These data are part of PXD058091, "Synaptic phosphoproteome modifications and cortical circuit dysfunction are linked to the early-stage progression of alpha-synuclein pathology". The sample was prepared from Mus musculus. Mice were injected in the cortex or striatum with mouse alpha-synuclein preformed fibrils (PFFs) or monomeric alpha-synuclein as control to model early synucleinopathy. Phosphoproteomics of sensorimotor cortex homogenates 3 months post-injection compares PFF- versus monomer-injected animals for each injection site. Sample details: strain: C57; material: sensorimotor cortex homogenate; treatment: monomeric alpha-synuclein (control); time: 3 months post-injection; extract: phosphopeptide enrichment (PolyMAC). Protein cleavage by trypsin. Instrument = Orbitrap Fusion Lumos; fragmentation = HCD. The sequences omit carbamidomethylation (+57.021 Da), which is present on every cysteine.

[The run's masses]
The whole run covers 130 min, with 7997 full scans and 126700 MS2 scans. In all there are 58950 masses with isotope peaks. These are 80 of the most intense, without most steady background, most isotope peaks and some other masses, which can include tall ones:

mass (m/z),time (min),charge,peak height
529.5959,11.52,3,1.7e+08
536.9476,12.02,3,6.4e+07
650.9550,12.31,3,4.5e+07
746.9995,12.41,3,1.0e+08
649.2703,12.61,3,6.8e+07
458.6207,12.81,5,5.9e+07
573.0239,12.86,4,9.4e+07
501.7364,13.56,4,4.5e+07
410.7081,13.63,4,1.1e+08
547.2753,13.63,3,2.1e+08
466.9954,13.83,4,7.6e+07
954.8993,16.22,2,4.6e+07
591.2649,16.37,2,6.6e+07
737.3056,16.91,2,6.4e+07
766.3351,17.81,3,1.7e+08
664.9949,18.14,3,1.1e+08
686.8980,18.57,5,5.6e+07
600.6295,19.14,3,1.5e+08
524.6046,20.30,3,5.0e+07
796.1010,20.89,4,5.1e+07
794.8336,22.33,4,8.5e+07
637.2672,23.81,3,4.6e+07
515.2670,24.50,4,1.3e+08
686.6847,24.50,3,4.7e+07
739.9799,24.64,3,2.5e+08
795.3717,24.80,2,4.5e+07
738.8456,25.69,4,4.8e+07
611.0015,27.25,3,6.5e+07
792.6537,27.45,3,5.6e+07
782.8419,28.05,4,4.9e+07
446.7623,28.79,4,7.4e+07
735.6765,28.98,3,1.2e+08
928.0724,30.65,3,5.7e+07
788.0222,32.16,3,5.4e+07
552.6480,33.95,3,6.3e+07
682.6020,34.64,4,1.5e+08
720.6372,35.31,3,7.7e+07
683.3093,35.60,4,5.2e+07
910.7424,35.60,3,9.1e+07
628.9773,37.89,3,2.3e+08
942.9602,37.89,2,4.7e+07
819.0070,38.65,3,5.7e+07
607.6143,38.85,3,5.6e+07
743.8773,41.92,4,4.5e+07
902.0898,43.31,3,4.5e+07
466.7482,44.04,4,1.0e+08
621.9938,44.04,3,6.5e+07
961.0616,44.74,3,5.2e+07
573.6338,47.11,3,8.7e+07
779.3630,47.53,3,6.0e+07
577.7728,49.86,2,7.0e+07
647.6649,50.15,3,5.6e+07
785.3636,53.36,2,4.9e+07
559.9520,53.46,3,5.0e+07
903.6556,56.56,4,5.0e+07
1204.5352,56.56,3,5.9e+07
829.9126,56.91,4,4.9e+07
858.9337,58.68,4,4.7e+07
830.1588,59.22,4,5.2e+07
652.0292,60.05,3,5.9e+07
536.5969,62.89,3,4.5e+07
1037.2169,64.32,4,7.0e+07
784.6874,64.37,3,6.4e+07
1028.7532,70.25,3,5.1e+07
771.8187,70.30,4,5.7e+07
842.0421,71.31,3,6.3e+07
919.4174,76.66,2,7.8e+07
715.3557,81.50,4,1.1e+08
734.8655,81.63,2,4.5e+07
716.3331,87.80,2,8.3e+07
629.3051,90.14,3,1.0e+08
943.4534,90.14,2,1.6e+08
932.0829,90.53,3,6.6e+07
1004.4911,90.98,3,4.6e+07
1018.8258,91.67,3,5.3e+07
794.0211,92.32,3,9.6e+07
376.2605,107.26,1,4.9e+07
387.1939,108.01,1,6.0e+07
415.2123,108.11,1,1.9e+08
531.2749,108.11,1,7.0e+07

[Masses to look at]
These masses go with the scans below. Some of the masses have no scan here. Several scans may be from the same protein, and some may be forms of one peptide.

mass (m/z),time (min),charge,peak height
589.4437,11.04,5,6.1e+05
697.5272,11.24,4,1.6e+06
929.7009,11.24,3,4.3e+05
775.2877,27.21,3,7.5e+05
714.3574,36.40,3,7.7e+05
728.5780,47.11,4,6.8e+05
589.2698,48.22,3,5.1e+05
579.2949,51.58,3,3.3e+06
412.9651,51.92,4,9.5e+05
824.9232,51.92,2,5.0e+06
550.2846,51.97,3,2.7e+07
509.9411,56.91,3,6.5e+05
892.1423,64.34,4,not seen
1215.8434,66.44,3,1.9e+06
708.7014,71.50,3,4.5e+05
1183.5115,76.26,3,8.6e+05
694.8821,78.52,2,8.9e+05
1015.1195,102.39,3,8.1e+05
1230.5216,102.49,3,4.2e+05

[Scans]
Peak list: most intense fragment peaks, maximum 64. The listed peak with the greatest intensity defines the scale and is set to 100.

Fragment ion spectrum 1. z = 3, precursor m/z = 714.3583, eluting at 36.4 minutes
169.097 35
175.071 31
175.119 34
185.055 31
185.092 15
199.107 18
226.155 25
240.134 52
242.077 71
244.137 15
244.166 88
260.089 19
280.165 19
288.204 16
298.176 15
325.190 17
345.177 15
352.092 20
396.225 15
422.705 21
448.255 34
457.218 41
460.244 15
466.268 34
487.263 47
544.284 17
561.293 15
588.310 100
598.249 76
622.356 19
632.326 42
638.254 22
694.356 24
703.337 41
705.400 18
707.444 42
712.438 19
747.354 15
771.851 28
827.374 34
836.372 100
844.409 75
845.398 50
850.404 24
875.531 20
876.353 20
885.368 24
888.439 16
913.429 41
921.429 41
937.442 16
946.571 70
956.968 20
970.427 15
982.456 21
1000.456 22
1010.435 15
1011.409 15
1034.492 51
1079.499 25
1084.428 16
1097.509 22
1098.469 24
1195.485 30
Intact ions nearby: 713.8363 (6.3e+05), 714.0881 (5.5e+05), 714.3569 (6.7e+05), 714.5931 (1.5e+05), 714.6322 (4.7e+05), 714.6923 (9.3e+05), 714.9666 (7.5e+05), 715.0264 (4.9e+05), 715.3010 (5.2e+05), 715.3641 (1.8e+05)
Best candidate: SRSRSFSSSPSPSPTPSPHR
Confidence in the match: weak, 45%
What each peak is:
* 175.12 = y1
* 244.14 = b2
* 694.36 = y6
* 982.46 = b9

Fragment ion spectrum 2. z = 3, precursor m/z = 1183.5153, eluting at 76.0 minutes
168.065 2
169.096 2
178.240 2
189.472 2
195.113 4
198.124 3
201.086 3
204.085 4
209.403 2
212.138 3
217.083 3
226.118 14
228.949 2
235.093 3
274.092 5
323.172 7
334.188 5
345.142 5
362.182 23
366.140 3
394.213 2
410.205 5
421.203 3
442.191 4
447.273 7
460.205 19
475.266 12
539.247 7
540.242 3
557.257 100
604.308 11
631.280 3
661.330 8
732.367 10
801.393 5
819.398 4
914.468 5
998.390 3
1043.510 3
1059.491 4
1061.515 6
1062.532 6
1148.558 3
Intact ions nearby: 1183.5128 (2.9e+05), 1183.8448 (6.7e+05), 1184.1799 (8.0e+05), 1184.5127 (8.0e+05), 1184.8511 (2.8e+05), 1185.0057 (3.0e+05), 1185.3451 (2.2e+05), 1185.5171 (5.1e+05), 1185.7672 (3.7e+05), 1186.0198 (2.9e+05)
Best candidate: (-17.03)-QLHIEGASLELSDDDTESKTS(+79.97)DVNDTQPPQSE
Confidence in the match: very weak, 25%
Other candidates: (-17.03)-QLHIEGASLELSDDDTES(+79.97)KTSDVNDTQPPQSE [very weak, 20%]; (-17.03)-QLHIEGASLELS(+79.97)DDDTESKTSDVNDTQPPQSE [very weak, 15%]; (-17.03)-QLHIEGASLELSDDDTESKT(+79.97)SDVNDTQPPQSE [very weak, 10%]
What each peak is (best match):
* 195.11 = int. PP
* 198.12 = int. QP-CO
* 217.08 = y2-H2O
* 226.12 = int. QP
* 235.09 = y2
* 323.17 = int. QPP
* 334.19 = a3
* 345.14 = y3-H2O
* 362.18 = b3
* 410.21 = b8 2+
* 442.19 = y4-H2O
* 447.27 = a4
* 460.21 = y4
* 475.27 = b4
* 539.25 = y5-H2O
* 557.26 = y5
* 604.31 = b5
* 661.33 = b6
* 732.37 = b7
* 801.39 = b8-H2O
* 819.40 = b8
* 914.47 = b9-H2O
* 1043.51 = b10-H2O

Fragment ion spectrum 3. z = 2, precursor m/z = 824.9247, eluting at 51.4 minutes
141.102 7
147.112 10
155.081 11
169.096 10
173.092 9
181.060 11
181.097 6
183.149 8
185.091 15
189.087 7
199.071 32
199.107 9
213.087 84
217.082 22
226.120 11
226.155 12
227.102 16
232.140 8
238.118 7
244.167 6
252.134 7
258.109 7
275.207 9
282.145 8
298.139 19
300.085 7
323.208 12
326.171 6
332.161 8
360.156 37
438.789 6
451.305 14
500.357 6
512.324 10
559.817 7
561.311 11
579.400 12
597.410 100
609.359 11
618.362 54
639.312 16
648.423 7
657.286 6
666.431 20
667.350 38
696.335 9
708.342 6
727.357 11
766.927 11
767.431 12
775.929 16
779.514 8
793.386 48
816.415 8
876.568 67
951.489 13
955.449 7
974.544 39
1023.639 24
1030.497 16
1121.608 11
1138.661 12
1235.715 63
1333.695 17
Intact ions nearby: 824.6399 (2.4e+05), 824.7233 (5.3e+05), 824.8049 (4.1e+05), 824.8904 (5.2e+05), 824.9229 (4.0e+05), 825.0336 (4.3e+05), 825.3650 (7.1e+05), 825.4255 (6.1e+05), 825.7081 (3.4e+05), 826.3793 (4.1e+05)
Best candidate: ESVPDFPLS(+79.97)PPKKK
Confidence in the match: very strong, 99%
What each peak is:
* 147.11 = y1
* 185.09 = int. PD-CO
* 189.09 = a2
* 199.07 = b2-H2O
* 213.09 = int. PD
* 217.08 = b2
* 226.16 = int. PK
* 275.21 = y2
* 298.14 = b3-H2O
* 323.21 = int. PPK
* 360.16 = int. PDF
* 438.79 = y8-H3PO4 2+
* 451.31 = int. PPKK
* 500.36 = y4
* 512.32 = y9-H3PO4 2+
* 561.31 = y9 2+
* 597.41 = y5
* 618.36 = y11-H3PO4 2+
* 657.29 = b6-H2O
* 666.43 = y6-H3PO4
* 667.35 = y11 2+
* 775.93 = prec-H3PO4 2+
* 779.51 = y7-H3PO4
* 816.42 = prec-NH3 2+
* 876.57 = y8-H3PO4
* 974.54 = y8
* 1023.64 = y9-H3PO4
* 1121.61 = y9
* 1138.66 = y10-H3PO4
* 1235.72 = y11-H3PO4
* 1333.70 = y11

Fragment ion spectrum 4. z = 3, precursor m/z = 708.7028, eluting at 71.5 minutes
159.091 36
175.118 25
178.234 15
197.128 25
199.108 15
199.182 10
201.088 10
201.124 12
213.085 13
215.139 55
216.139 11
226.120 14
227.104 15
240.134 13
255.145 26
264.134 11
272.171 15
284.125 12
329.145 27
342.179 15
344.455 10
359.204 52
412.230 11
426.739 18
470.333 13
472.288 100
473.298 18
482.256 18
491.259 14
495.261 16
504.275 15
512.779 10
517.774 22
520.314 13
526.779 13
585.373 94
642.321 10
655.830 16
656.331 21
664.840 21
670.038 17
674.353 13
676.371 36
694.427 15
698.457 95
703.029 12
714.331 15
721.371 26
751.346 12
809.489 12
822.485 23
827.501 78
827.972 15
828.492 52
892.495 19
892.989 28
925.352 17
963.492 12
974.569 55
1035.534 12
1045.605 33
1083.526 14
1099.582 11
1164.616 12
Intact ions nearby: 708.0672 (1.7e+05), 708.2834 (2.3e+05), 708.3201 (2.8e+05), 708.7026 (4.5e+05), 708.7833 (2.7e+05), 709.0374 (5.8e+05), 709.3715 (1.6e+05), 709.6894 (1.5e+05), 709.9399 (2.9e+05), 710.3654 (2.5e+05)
Best candidate: ELEKRAS(+79.97)GQAFELILSPR
Confidence in the match: very strong, 99%
What each peak is:
* 175.12 = y1
* 201.12 = int. LS
* 215.14 = a2
* 255.15 = y2-NH3
* 272.17 = y2
* 342.18 = y3-NH3
* 359.20 = y3
* 472.29 = y4
* 482.26 = b4-H2O
* 491.26 = b9-H3PO4 2+
* 526.78 = b10-H3PO4 2+
* 585.37 = y5
* 664.84 = b12-H3PO4 2+
* 698.46 = y6
* 703.03 = prec-NH3 3+
* 721.37 = b13-H3PO4 2+
* 809.49 = y7-H2O
* 827.50 = y7
* 827.97 = y15-H3PO4 2+
* 892.50 = y16-H3PO4 2+
* 892.99 = y16-H3PO4 2+ M+1
* 974.57 = y8
* 1045.61 = y9

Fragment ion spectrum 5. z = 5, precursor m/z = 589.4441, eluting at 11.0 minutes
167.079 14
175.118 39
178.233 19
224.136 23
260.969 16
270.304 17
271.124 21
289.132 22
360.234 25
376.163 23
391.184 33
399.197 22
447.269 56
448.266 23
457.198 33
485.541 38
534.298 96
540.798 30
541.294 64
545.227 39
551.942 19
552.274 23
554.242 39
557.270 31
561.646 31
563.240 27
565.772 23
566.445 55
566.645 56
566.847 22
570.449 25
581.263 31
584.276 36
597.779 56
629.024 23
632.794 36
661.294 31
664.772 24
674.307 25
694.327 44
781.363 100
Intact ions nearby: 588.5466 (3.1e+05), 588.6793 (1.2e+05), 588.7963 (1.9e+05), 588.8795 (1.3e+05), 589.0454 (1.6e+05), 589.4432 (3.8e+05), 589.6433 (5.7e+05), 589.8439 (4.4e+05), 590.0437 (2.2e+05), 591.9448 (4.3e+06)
Best candidate: CKSPTSDHVN(+0.98)GHCT(+79.97)SPTSQSCSSGKR
Confidence in the match: weak, 55%
Other candidates: CKSPTSDHVNGHCTS(+79.97)PTSQSCSSGKR at M+1 [very weak, 20%]; CKSPTSDHVNGHCT(+79.97)SPTSQSCSSGKR at M+1 [very weak, 5%]
What each peak is (best match):
* 175.12 = y1
* 224.14 = y4 2+
* 271.12 = b2-H2O
* 289.13 = b2
* 360.23 = y3
* 376.16 = b3
* 391.18 = y7 2+
* 447.27 = y4
* 457.20 = b8 2+
* 534.30 = y5
* 597.78 = y11 2+
* 661.29 = b6
* 694.33 = y6
* 781.36 = y7

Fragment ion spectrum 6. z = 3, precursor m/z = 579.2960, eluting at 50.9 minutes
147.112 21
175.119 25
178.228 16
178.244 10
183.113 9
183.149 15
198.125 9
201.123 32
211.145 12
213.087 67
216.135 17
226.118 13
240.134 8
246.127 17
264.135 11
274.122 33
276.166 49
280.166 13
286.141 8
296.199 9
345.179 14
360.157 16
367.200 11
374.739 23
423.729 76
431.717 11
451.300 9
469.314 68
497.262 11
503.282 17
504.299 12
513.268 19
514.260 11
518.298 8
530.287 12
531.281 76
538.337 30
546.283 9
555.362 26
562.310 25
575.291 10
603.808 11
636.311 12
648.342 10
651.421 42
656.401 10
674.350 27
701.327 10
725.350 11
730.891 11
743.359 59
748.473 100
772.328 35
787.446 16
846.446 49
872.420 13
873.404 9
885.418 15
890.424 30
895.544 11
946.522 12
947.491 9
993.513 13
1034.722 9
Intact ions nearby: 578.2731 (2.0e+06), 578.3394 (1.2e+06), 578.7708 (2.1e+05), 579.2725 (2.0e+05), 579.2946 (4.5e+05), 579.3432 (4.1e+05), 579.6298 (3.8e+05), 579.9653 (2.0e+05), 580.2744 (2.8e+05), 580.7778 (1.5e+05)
Best candidate: SKESVPDFPLS(+79.97)PPKK
Confidence in the match: very strong, 99%
What each peak is:
* 147.11 = y1
* 183.15 = int. PL-CO
* 198.13 = b2-H2O
* 211.15 = int. PL
* 213.09 = int. PD
* 216.14 = b2
* 345.18 = b3
* 360.16 = int. PDF
* 374.74 = y7-H3PO4 2+
* 423.73 = y7 2+
* 451.30 = y4-H2O
* 469.31 = y4
* 497.26 = y8 2+
* 503.28 = a5
* 513.27 = b5-H2O
* 531.28 = b5
* 538.34 = y5-H3PO4
* 636.31 = y5
* 651.42 = y6-H3PO4
* 725.35 = b7-H2O
* 743.36 = b7
* 748.47 = y7-H3PO4
* 846.45 = y7
* 872.42 = b8-H2O
* 873.40 = b8-NH3
* 890.42 = b8
* 895.54 = y8-H3PO4
* 993.51 = y8

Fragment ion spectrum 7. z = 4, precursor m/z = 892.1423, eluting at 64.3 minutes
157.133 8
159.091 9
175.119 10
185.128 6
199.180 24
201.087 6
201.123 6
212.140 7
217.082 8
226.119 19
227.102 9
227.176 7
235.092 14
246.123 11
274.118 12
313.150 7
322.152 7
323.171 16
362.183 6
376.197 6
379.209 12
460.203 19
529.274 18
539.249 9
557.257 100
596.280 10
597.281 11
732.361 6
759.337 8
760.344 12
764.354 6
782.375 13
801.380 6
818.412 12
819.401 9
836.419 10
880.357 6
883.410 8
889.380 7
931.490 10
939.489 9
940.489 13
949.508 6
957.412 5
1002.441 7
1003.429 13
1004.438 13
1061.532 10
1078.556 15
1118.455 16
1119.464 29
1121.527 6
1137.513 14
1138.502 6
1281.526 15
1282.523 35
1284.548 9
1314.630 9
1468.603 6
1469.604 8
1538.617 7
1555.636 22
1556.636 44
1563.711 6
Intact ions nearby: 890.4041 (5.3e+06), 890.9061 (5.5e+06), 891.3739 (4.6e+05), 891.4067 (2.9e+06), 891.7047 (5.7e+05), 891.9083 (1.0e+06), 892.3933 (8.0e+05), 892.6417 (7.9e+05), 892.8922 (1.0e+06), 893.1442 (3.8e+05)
Best candidate: QLHIEGASLELSDDDTESKTS(+79.97)DVNDTQPPQSE
Confidence in the match: very weak, 25%
Other candidates: QLHIEGASLELSDDDTESKTSDVNDT(+79.97)QPPQSE [very weak, 15%]; QLHIEGASLELSDDDTESKT(+79.97)SDVNDTQPPQSE [very weak, 15%]; QLHIEGASLELS(+79.97)DDDTESKTSDVNDTQPPQSE [very weak, 15%]
What each peak is (best match):
* 217.08 = y2-H2O
* 235.09 = y2
* 313.15 = int. PQS
* 323.17 = int. QPP
* 362.18 = b3-NH3
* 379.21 = b3
* 460.20 = y4
* 539.25 = y5-H2O
* 557.26 = y5
* 732.36 = b7-NH3
* 764.35 = y14-H3PO4 2+
* 818.41 = b8-H2O
* 819.40 = b8-NH3
* 836.42 = b8
* 931.49 = b9-H2O
* 949.51 = b9
* 1061.53 = b10-NH3
* 1078.56 = b10

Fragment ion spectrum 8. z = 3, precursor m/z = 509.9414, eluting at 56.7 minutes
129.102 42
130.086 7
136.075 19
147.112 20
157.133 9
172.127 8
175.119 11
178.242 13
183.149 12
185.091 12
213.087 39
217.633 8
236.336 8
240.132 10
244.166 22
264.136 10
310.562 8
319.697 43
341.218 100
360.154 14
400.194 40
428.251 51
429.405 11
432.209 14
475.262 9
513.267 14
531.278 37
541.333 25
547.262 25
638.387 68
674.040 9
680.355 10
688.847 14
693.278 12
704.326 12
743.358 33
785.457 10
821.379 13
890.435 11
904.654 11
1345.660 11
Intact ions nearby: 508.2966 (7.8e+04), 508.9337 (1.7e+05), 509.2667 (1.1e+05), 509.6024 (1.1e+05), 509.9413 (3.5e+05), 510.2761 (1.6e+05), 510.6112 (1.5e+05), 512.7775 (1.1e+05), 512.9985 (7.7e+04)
Against scan 6, this peptide measures about 208.06 Da lighter. Shared peaks include that scan's b5, b7 and y1. Shifted by that mass, divided by the ion's charge: that scan's y5 to 428.25 (y4 here), y7 to 638.39 (y6 here), y7 2+ to 319.70 (y6 2+ here), y8 to 785.46 (y7 here).
Best candidate: SKESVPDFPLSPPK
Confidence in the match: very strong, 99%
What each peak is:
* 129.10 = y1-H2O
* 130.09 = y1-NH3
* 147.11 = y1
* 185.09 = int. SP
* 213.09 = int. PD
* 244.17 = y2
* 319.70 = y6 2+
* 341.22 = y3
* 360.15 = int. PDF
* 428.25 = y4
* 432.21 = b4
* 513.27 = b5-H2O
* 531.28 = b5
* 541.33 = y5
* 638.39 = y6
* 743.36 = b7
* 785.46 = y7

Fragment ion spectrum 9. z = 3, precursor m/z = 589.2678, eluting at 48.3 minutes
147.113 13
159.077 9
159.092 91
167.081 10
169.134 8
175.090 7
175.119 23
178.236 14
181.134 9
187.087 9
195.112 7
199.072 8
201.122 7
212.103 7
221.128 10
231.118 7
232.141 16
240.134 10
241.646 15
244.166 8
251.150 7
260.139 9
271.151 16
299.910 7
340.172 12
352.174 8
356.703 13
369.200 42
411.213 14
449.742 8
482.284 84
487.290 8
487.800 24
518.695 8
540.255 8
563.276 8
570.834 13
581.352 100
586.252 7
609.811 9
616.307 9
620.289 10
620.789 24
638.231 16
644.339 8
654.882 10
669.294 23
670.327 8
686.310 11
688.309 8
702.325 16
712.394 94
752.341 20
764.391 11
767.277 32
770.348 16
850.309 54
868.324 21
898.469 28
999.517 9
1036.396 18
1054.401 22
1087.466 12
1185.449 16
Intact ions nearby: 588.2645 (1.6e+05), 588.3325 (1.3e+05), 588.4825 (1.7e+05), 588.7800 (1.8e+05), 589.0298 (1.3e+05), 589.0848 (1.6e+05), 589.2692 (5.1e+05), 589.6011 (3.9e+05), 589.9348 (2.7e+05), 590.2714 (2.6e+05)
Best candidate: RNS(+79.97)AEETWMVIHGR
Confidence in the match: very strong, 99%
What each peak is:
* 159.09 = immonium W
* 175.12 = y1
* 231.12 = int. MV
* 232.14 = y2
* 241.65 = y4 2+
* 251.15 = int. IH
* 271.15 = b2
* 340.17 = b3-H3PO4
* 352.17 = y3-NH3
* 356.70 = y6 2+
* 369.20 = y3
* 411.21 = b4-H3PO4
* 449.74 = y7 2+
* 482.28 = y4
* 518.70 = b8-H2O 2+
* 540.26 = b5-H3PO4
* 581.35 = y5
* 620.79 = y10-NH3 2+
* 638.23 = b5
* 669.29 = b6-H3PO4
* 712.39 = y6
* 767.28 = b6
* 770.35 = b7-H3PO4
* 850.31 = b7-H2O
* 868.32 = b7
* 898.47 = y7
* 999.52 = y8
* 1036.40 = b8-H2O
* 1054.40 = b8
* 1087.47 = b9-H3PO4
* 1185.45 = b9

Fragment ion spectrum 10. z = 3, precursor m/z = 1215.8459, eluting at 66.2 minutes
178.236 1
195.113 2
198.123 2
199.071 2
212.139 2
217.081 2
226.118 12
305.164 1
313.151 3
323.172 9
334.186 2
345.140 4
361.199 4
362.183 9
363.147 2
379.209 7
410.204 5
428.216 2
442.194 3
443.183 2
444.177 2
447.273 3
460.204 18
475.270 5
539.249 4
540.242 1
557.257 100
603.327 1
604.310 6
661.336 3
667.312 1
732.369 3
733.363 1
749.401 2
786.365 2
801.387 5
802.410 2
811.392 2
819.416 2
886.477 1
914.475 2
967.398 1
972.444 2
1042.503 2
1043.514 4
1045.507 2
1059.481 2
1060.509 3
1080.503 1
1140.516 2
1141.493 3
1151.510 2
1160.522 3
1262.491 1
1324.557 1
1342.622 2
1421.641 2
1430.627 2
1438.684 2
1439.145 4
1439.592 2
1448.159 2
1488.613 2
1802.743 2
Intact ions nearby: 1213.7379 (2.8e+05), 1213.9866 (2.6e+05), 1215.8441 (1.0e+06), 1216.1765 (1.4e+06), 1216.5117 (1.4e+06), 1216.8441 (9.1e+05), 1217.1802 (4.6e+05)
Best candidate: QLHIEGAS(+79.97)LELSDDDTESKTS(+79.97)DVNDTQPPQSE
Confidence in the match: very weak, 15%
Other candidates: QLHIEGAS(+79.97)LELSDDDTES(+79.97)KTSDVNDTQPPQSE [very weak, 15%]; QLHIEGAS(+79.97)LELS(+79.97)DDDTESKTSDVNDTQPPQSE [very weak, 10%]; QLHIEGAS(+79.97)LELSDDDTESKT(+79.97)SDVNDTQPPQSE [very weak, 10%]
What each peak is (best match):
* 195.11 = int. PP
* 198.12 = int. QP-CO
* 217.08 = y2-H2O
* 226.12 = int. QP
* 313.15 = int. PQS
* 323.17 = int. QPP
* 345.14 = y3-H2O
* 361.20 = b3-H2O
* 362.18 = b3-NH3
* 363.15 = y3
* 379.21 = b3
* 410.20 = int. PPQS
* 442.19 = y4-H2O
* 460.20 = y4
* 475.27 = b4-NH3
* 539.25 = y5-H2O
* 557.26 = y5
* 603.33 = b5-H2O
* 604.31 = b5-NH3
* 661.34 = b6-NH3
* 667.31 = y6-H2O
* 732.37 = b7-NH3
* 749.40 = b7
* 786.37 = y7
* 967.40 = b17 2+
* 1140.52 = b10-H2O
* 1141.49 = b10-NH3

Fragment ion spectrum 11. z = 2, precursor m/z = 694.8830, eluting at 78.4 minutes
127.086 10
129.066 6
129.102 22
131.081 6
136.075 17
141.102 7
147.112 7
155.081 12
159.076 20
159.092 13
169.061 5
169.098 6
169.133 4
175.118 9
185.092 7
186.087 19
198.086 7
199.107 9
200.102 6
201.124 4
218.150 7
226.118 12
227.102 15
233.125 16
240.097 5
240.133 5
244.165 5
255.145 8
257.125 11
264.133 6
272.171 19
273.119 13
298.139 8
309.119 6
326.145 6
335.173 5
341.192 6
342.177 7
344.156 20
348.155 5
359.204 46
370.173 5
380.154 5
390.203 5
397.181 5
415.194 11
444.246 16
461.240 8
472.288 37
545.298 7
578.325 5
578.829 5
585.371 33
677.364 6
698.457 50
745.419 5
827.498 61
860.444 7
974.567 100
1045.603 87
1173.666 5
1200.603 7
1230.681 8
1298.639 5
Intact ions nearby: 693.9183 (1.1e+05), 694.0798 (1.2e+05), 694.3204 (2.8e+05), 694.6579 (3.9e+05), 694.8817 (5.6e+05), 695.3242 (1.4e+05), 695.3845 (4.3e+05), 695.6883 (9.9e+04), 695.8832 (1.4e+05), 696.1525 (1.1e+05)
Against scan 4, this peptide measures about 735.34 Da lighter. Shared peaks include that scan's y2, y3, y4, y5, y6, y7, y8 and y9.
Best candidate: ASGQAFELILSPR
Confidence in the match: very strong, 99%
What each peak is:
* 131.08 = a2
* 159.08 = b2
* 175.12 = y1
* 185.09 = int. SP
* 186.09 = int. GQ
* 198.09 = b3-H2O
* 200.10 = int. QA
* 201.12 = int. LS
* 255.15 = y2-NH3
* 257.13 = int. GQA
* 272.17 = y2
* 273.12 = int. SGQ
* 326.15 = b4-H2O
* 341.19 = y3-H2O
* 342.18 = y3-NH3
* 344.16 = b4
* 348.16 = int. AFE
* 359.20 = y3
* 390.20 = int. FEL
* 397.18 = b5-H2O
* 415.19 = b5
* 461.24 = int. AFEL
* 472.29 = y4
* 578.33 = y10-H2O 2+
* 578.83 = y10-H2O 2+ M+1
* 585.37 = y5
* 698.46 = y6
* 827.50 = y7
* 974.57 = y8
* 1045.60 = y9
* 1173.67 = y10
* 1230.68 = y11

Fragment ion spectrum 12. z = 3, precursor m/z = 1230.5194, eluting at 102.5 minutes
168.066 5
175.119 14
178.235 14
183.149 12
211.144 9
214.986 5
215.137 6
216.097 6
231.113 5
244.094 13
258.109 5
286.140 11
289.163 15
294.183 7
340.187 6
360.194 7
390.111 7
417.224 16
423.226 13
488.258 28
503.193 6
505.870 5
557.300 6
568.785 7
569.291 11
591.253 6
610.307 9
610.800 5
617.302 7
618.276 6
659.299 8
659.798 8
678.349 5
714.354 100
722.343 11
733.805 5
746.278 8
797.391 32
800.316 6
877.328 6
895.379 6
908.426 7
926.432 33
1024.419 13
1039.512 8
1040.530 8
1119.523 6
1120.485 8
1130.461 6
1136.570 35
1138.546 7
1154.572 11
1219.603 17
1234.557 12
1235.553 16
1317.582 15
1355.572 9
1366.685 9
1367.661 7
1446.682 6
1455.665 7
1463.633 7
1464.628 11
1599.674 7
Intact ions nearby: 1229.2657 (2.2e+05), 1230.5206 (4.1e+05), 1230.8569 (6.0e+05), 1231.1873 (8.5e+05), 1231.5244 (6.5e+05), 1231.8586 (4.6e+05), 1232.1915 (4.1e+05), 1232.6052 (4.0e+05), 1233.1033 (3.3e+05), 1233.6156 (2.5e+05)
Best candidate: LTYSQEMCDNIQDMLGDLFT(+79.97)PIET(+79.97)PEAQNR
Confidence in the match: very strong, 99%
What each peak is:
* 175.12 = y1
* 183.15 = int. PI-CO
* 211.14 = int. PI
* 215.14 = b2
* 244.09 = int. QD
* 258.11 = int. QE
* 286.14 = int. LGD
* 289.16 = y2
* 340.19 = int. PIE
* 360.19 = b3-H2O
* 390.11 = int. CDN
* 417.22 = y3
* 488.26 = y4
* 503.19 = int. CDNI
* 568.79 = y10-H3PO4 2+
* 617.30 = y5
* 659.30 = y11-H3PO4 2+
* 659.80 = y11-H3PO4 2+ M+1
* 714.35 = y6
* 722.34 = b6
* 797.39 = y7-H3PO4
* 895.38 = y7
* 926.43 = y8-H3PO4
* 1024.42 = y8
* 1039.51 = y9-H3PO4
* 1120.49 = y9-NH3
* 1136.57 = y10-H3PO4
* 1234.56 = y10
* 1235.55 = y10 M+1
* 1317.58 = y11-H3PO4
* 1355.57 = b11
* 1464.63 = y12-H3PO4

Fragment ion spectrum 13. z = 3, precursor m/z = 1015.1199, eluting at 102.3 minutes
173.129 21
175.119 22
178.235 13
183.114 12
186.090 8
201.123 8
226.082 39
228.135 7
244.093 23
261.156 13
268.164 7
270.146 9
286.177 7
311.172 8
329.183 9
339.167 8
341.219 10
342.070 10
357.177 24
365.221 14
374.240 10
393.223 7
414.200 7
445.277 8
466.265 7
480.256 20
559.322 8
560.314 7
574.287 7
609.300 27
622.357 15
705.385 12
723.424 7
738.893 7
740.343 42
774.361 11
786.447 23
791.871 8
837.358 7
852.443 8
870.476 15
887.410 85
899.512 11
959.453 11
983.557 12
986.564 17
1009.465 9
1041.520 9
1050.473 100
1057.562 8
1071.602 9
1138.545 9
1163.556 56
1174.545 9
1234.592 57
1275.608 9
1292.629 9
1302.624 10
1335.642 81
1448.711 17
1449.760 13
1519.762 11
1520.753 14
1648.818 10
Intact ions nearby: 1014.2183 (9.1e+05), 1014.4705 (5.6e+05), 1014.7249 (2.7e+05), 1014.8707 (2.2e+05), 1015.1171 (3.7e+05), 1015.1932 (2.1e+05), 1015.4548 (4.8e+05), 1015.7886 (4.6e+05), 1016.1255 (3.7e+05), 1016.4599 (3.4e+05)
Best candidate: S(+79.97)SSISSIDKDS(+79.97)KEAITALYFMESFAR
Confidence in the match: very weak, 15%
Other candidates: S(+79.97)SSISS(+79.97)IDKDSKEAITALYFMESFAR [very weak, 15%]; SSS(+79.97)ISS(+79.97)IDKDSKEAITALYFMESFAR [very weak, 10%]; SSS(+79.97)ISSIDKDS(+79.97)KEAITALYFMESFAR [very weak, 10%]
What each peak is (best match):
* 175.12 = y1
* 244.09 = b3-H3PO4
* 268.16 = int. AIT-H2O
* 286.18 = int. AIT
* 311.17 = int. KEA-H2O
* 329.18 = int. KEA
* 342.07 = b3
* 357.18 = b4-H3PO4
* 393.22 = y3
* 480.26 = y4
* 609.30 = y5
* 740.34 = y6
* 887.41 = y7
* 959.45 = y25 3+
* 1050.47 = y8
* 1163.56 = y9
* 1234.59 = y10
* 1335.64 = y11
* 1519.76 = y13
* 1520.75 = y13 M+1
* 1648.82 = y14
Probably co-isolated: TVPPAVTGVTFLSGGQSEEEASINLNAINK, charge 3, m/z 1015.19; its peaks: b2 201.12, y2 261.16, y3 374.24, y4 445.28, b5 466.27, y5 559.32, y7 786.45, y9 986.56

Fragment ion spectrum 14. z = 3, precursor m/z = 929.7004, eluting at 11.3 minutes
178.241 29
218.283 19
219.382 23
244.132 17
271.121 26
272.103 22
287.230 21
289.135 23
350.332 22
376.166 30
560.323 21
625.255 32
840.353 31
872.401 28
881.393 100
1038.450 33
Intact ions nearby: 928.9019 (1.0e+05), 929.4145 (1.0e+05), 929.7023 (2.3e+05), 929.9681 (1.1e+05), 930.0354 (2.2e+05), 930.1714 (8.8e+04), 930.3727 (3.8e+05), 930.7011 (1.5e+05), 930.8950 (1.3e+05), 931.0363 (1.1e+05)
Best candidate: CKSPT(+79.97)SDHVN(+0.98)GHCTSPTSQSCSSGK
Confidence in the match: very weak, 35%
Other candidates: CKSPTSDHVNGHCTS(+79.97)PTSQSCSSGK at M+1 [very weak, 15%]
What each peak is (best match):
* 271.12 = b2-H2O
* 272.10 = b2-NH3
* 289.14 = b2
* 376.17 = b3
* 625.26 = y6
* 840.35 = y8
* 1038.45 = y10

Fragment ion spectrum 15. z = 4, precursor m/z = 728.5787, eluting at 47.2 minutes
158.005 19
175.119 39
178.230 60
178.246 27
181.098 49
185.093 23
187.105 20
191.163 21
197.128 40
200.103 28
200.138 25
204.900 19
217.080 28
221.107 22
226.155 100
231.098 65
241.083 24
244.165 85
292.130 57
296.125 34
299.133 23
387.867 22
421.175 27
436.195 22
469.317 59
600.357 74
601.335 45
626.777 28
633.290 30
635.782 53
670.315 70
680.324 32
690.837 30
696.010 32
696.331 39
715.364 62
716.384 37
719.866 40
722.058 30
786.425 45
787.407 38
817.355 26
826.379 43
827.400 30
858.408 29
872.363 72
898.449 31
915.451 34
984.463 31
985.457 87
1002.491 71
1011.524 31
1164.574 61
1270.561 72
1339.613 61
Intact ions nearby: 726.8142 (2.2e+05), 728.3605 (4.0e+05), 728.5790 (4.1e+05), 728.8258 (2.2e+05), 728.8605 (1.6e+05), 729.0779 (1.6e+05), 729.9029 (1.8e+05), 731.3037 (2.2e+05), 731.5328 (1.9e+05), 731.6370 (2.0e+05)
Best candidate: QADSETKEIITEEPS(+79.97)EEEADMPKPK
Confidence in the match: strong, 85%
What each peak is:
* 200.10 = b2
* 226.16 = y2-H2O
* 244.17 = y2
* 436.20 = b8-H2O 2+
* 469.32 = y4
* 600.36 = y5
* 670.32 = y12-H3PO4 2+
* 786.43 = y7
* 872.36 = b8-NH3
* 898.45 = y8-NH3
* 915.45 = y8
* 984.46 = b9-H2O
* 985.46 = b9-NH3
* 1002.49 = b9
* 1339.61 = y12-H3PO4

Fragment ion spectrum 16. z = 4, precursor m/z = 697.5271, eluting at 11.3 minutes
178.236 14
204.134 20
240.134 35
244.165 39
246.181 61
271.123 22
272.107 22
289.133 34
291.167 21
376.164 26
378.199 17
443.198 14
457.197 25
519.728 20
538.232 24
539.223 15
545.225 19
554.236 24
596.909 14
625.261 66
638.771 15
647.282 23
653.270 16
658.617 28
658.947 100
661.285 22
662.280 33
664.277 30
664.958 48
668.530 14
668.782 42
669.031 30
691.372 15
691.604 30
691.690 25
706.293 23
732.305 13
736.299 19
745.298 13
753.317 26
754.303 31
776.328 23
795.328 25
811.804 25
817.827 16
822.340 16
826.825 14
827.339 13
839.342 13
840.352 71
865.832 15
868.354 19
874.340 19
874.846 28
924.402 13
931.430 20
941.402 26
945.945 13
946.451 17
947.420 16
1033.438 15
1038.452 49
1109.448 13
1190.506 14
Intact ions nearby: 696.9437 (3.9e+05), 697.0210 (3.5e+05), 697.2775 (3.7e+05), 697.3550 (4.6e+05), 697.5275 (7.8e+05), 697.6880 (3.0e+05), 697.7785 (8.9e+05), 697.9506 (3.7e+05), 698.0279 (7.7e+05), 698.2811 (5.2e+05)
Best candidate: CKSPTSDHVN(+0.98)GHCT(+79.97)SPTSQSCSSGK
Confidence in the match: strong, 85%
What each peak is:
* 204.13 = y2
* 271.12 = b2-H2O
* 272.11 = b2-NH3
* 289.13 = b2
* 291.17 = y3
* 376.16 = b3
* 378.20 = y4
* 457.20 = b8 2+
* 519.73 = y10 2+
* 538.23 = y5
* 554.24 = y11-H2O 2+
* 625.26 = y6
* 736.30 = y7-NH3
* 753.32 = y7
* 776.33 = b7
* 822.34 = y8-H2O
* 839.34 = y16-H3PO4 2+
* 840.35 = y8
* 941.40 = y9
* 1038.45 = y10

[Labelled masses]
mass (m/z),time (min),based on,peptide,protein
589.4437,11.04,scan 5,CKSPTSDHVN(+0.98)GHCT(+79.97)SPTSQSCSSGKR (modification uncertain),Stxbp5l
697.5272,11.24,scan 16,CKSPTSDHVN(+0.98)GHCT(+79.97)SPTSQSCSSGK,Stxbp5l
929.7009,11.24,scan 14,CKSPT(+79.97)SDHVN(+0.98)GHCTSPTSQSCSSGK (only a guess),"Stxbp5l, if the peptide is right"
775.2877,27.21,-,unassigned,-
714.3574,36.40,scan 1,SRSRSFSSSPSPSPTPSPHR (only a guess),-
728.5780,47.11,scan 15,QADSETKEIITEEPS(+79.97)EEEADMPKPK,Ddx21
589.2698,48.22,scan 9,RNS(+79.97)AEETWMVIHGR,Cyb5b
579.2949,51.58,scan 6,SKESVPDFPLS(+79.97)PPKK,Stmn1
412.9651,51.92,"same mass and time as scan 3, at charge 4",ESVPDFPLS(+79.97)PPKKK,Stmn1
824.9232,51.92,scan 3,ESVPDFPLS(+79.97)PPKKK,Stmn1
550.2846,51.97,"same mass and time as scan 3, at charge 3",ESVPDFPLS(+79.97)PPKKK,Stmn1
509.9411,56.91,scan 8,SKESVPDFPLSPPK,Stmn1
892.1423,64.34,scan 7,QLHIEGASLELSDDDTESKTS(+79.97)DVNDTQPPQSE (only a guess),"Myh10, if the peptide is right"
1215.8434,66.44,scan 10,QLHIEGAS(+79.97)LELSDDDTESKTS(+79.97)DVNDTQPPQSE (only a guess),"Myh10, if the peptide is right"
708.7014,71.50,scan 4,ELEKRAS(+79.97)GQAFELILSPR,Stmn1
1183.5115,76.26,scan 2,(-17.03)-QLHIEGASLELSDDDTESKTS(+79.97)DVNDTQPPQSE (only a guess),"Myh10, if the peptide is right"
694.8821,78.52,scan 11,ASGQAFELILSPR,Stmn1
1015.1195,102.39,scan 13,S(+79.97)SSISSIDKDS(+79.97)KEAITALYFMESFAR (only a guess),"Stxbp5l, if the peptide is right"
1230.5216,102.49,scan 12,LTYSQEMCDNIQDMLGDLFT(+79.97)PIET(+79.97)PEAQNR,Stxbp5l

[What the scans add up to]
- Scans 3, 4, 6, 8 and 11: 5 peptides of Stathmin (Stmn1, P54227). These scans cover residues 10-43 of its 149 residues.
- Scans 5, 12 and 16: 3 peptides of Syntaxin-binding protein 5-like (Stxbp5l, Q5DQR4). These scans cover residues 743-768 and 1050-1079 of its 1185 residues. Scans 13 and 14 may belong here too.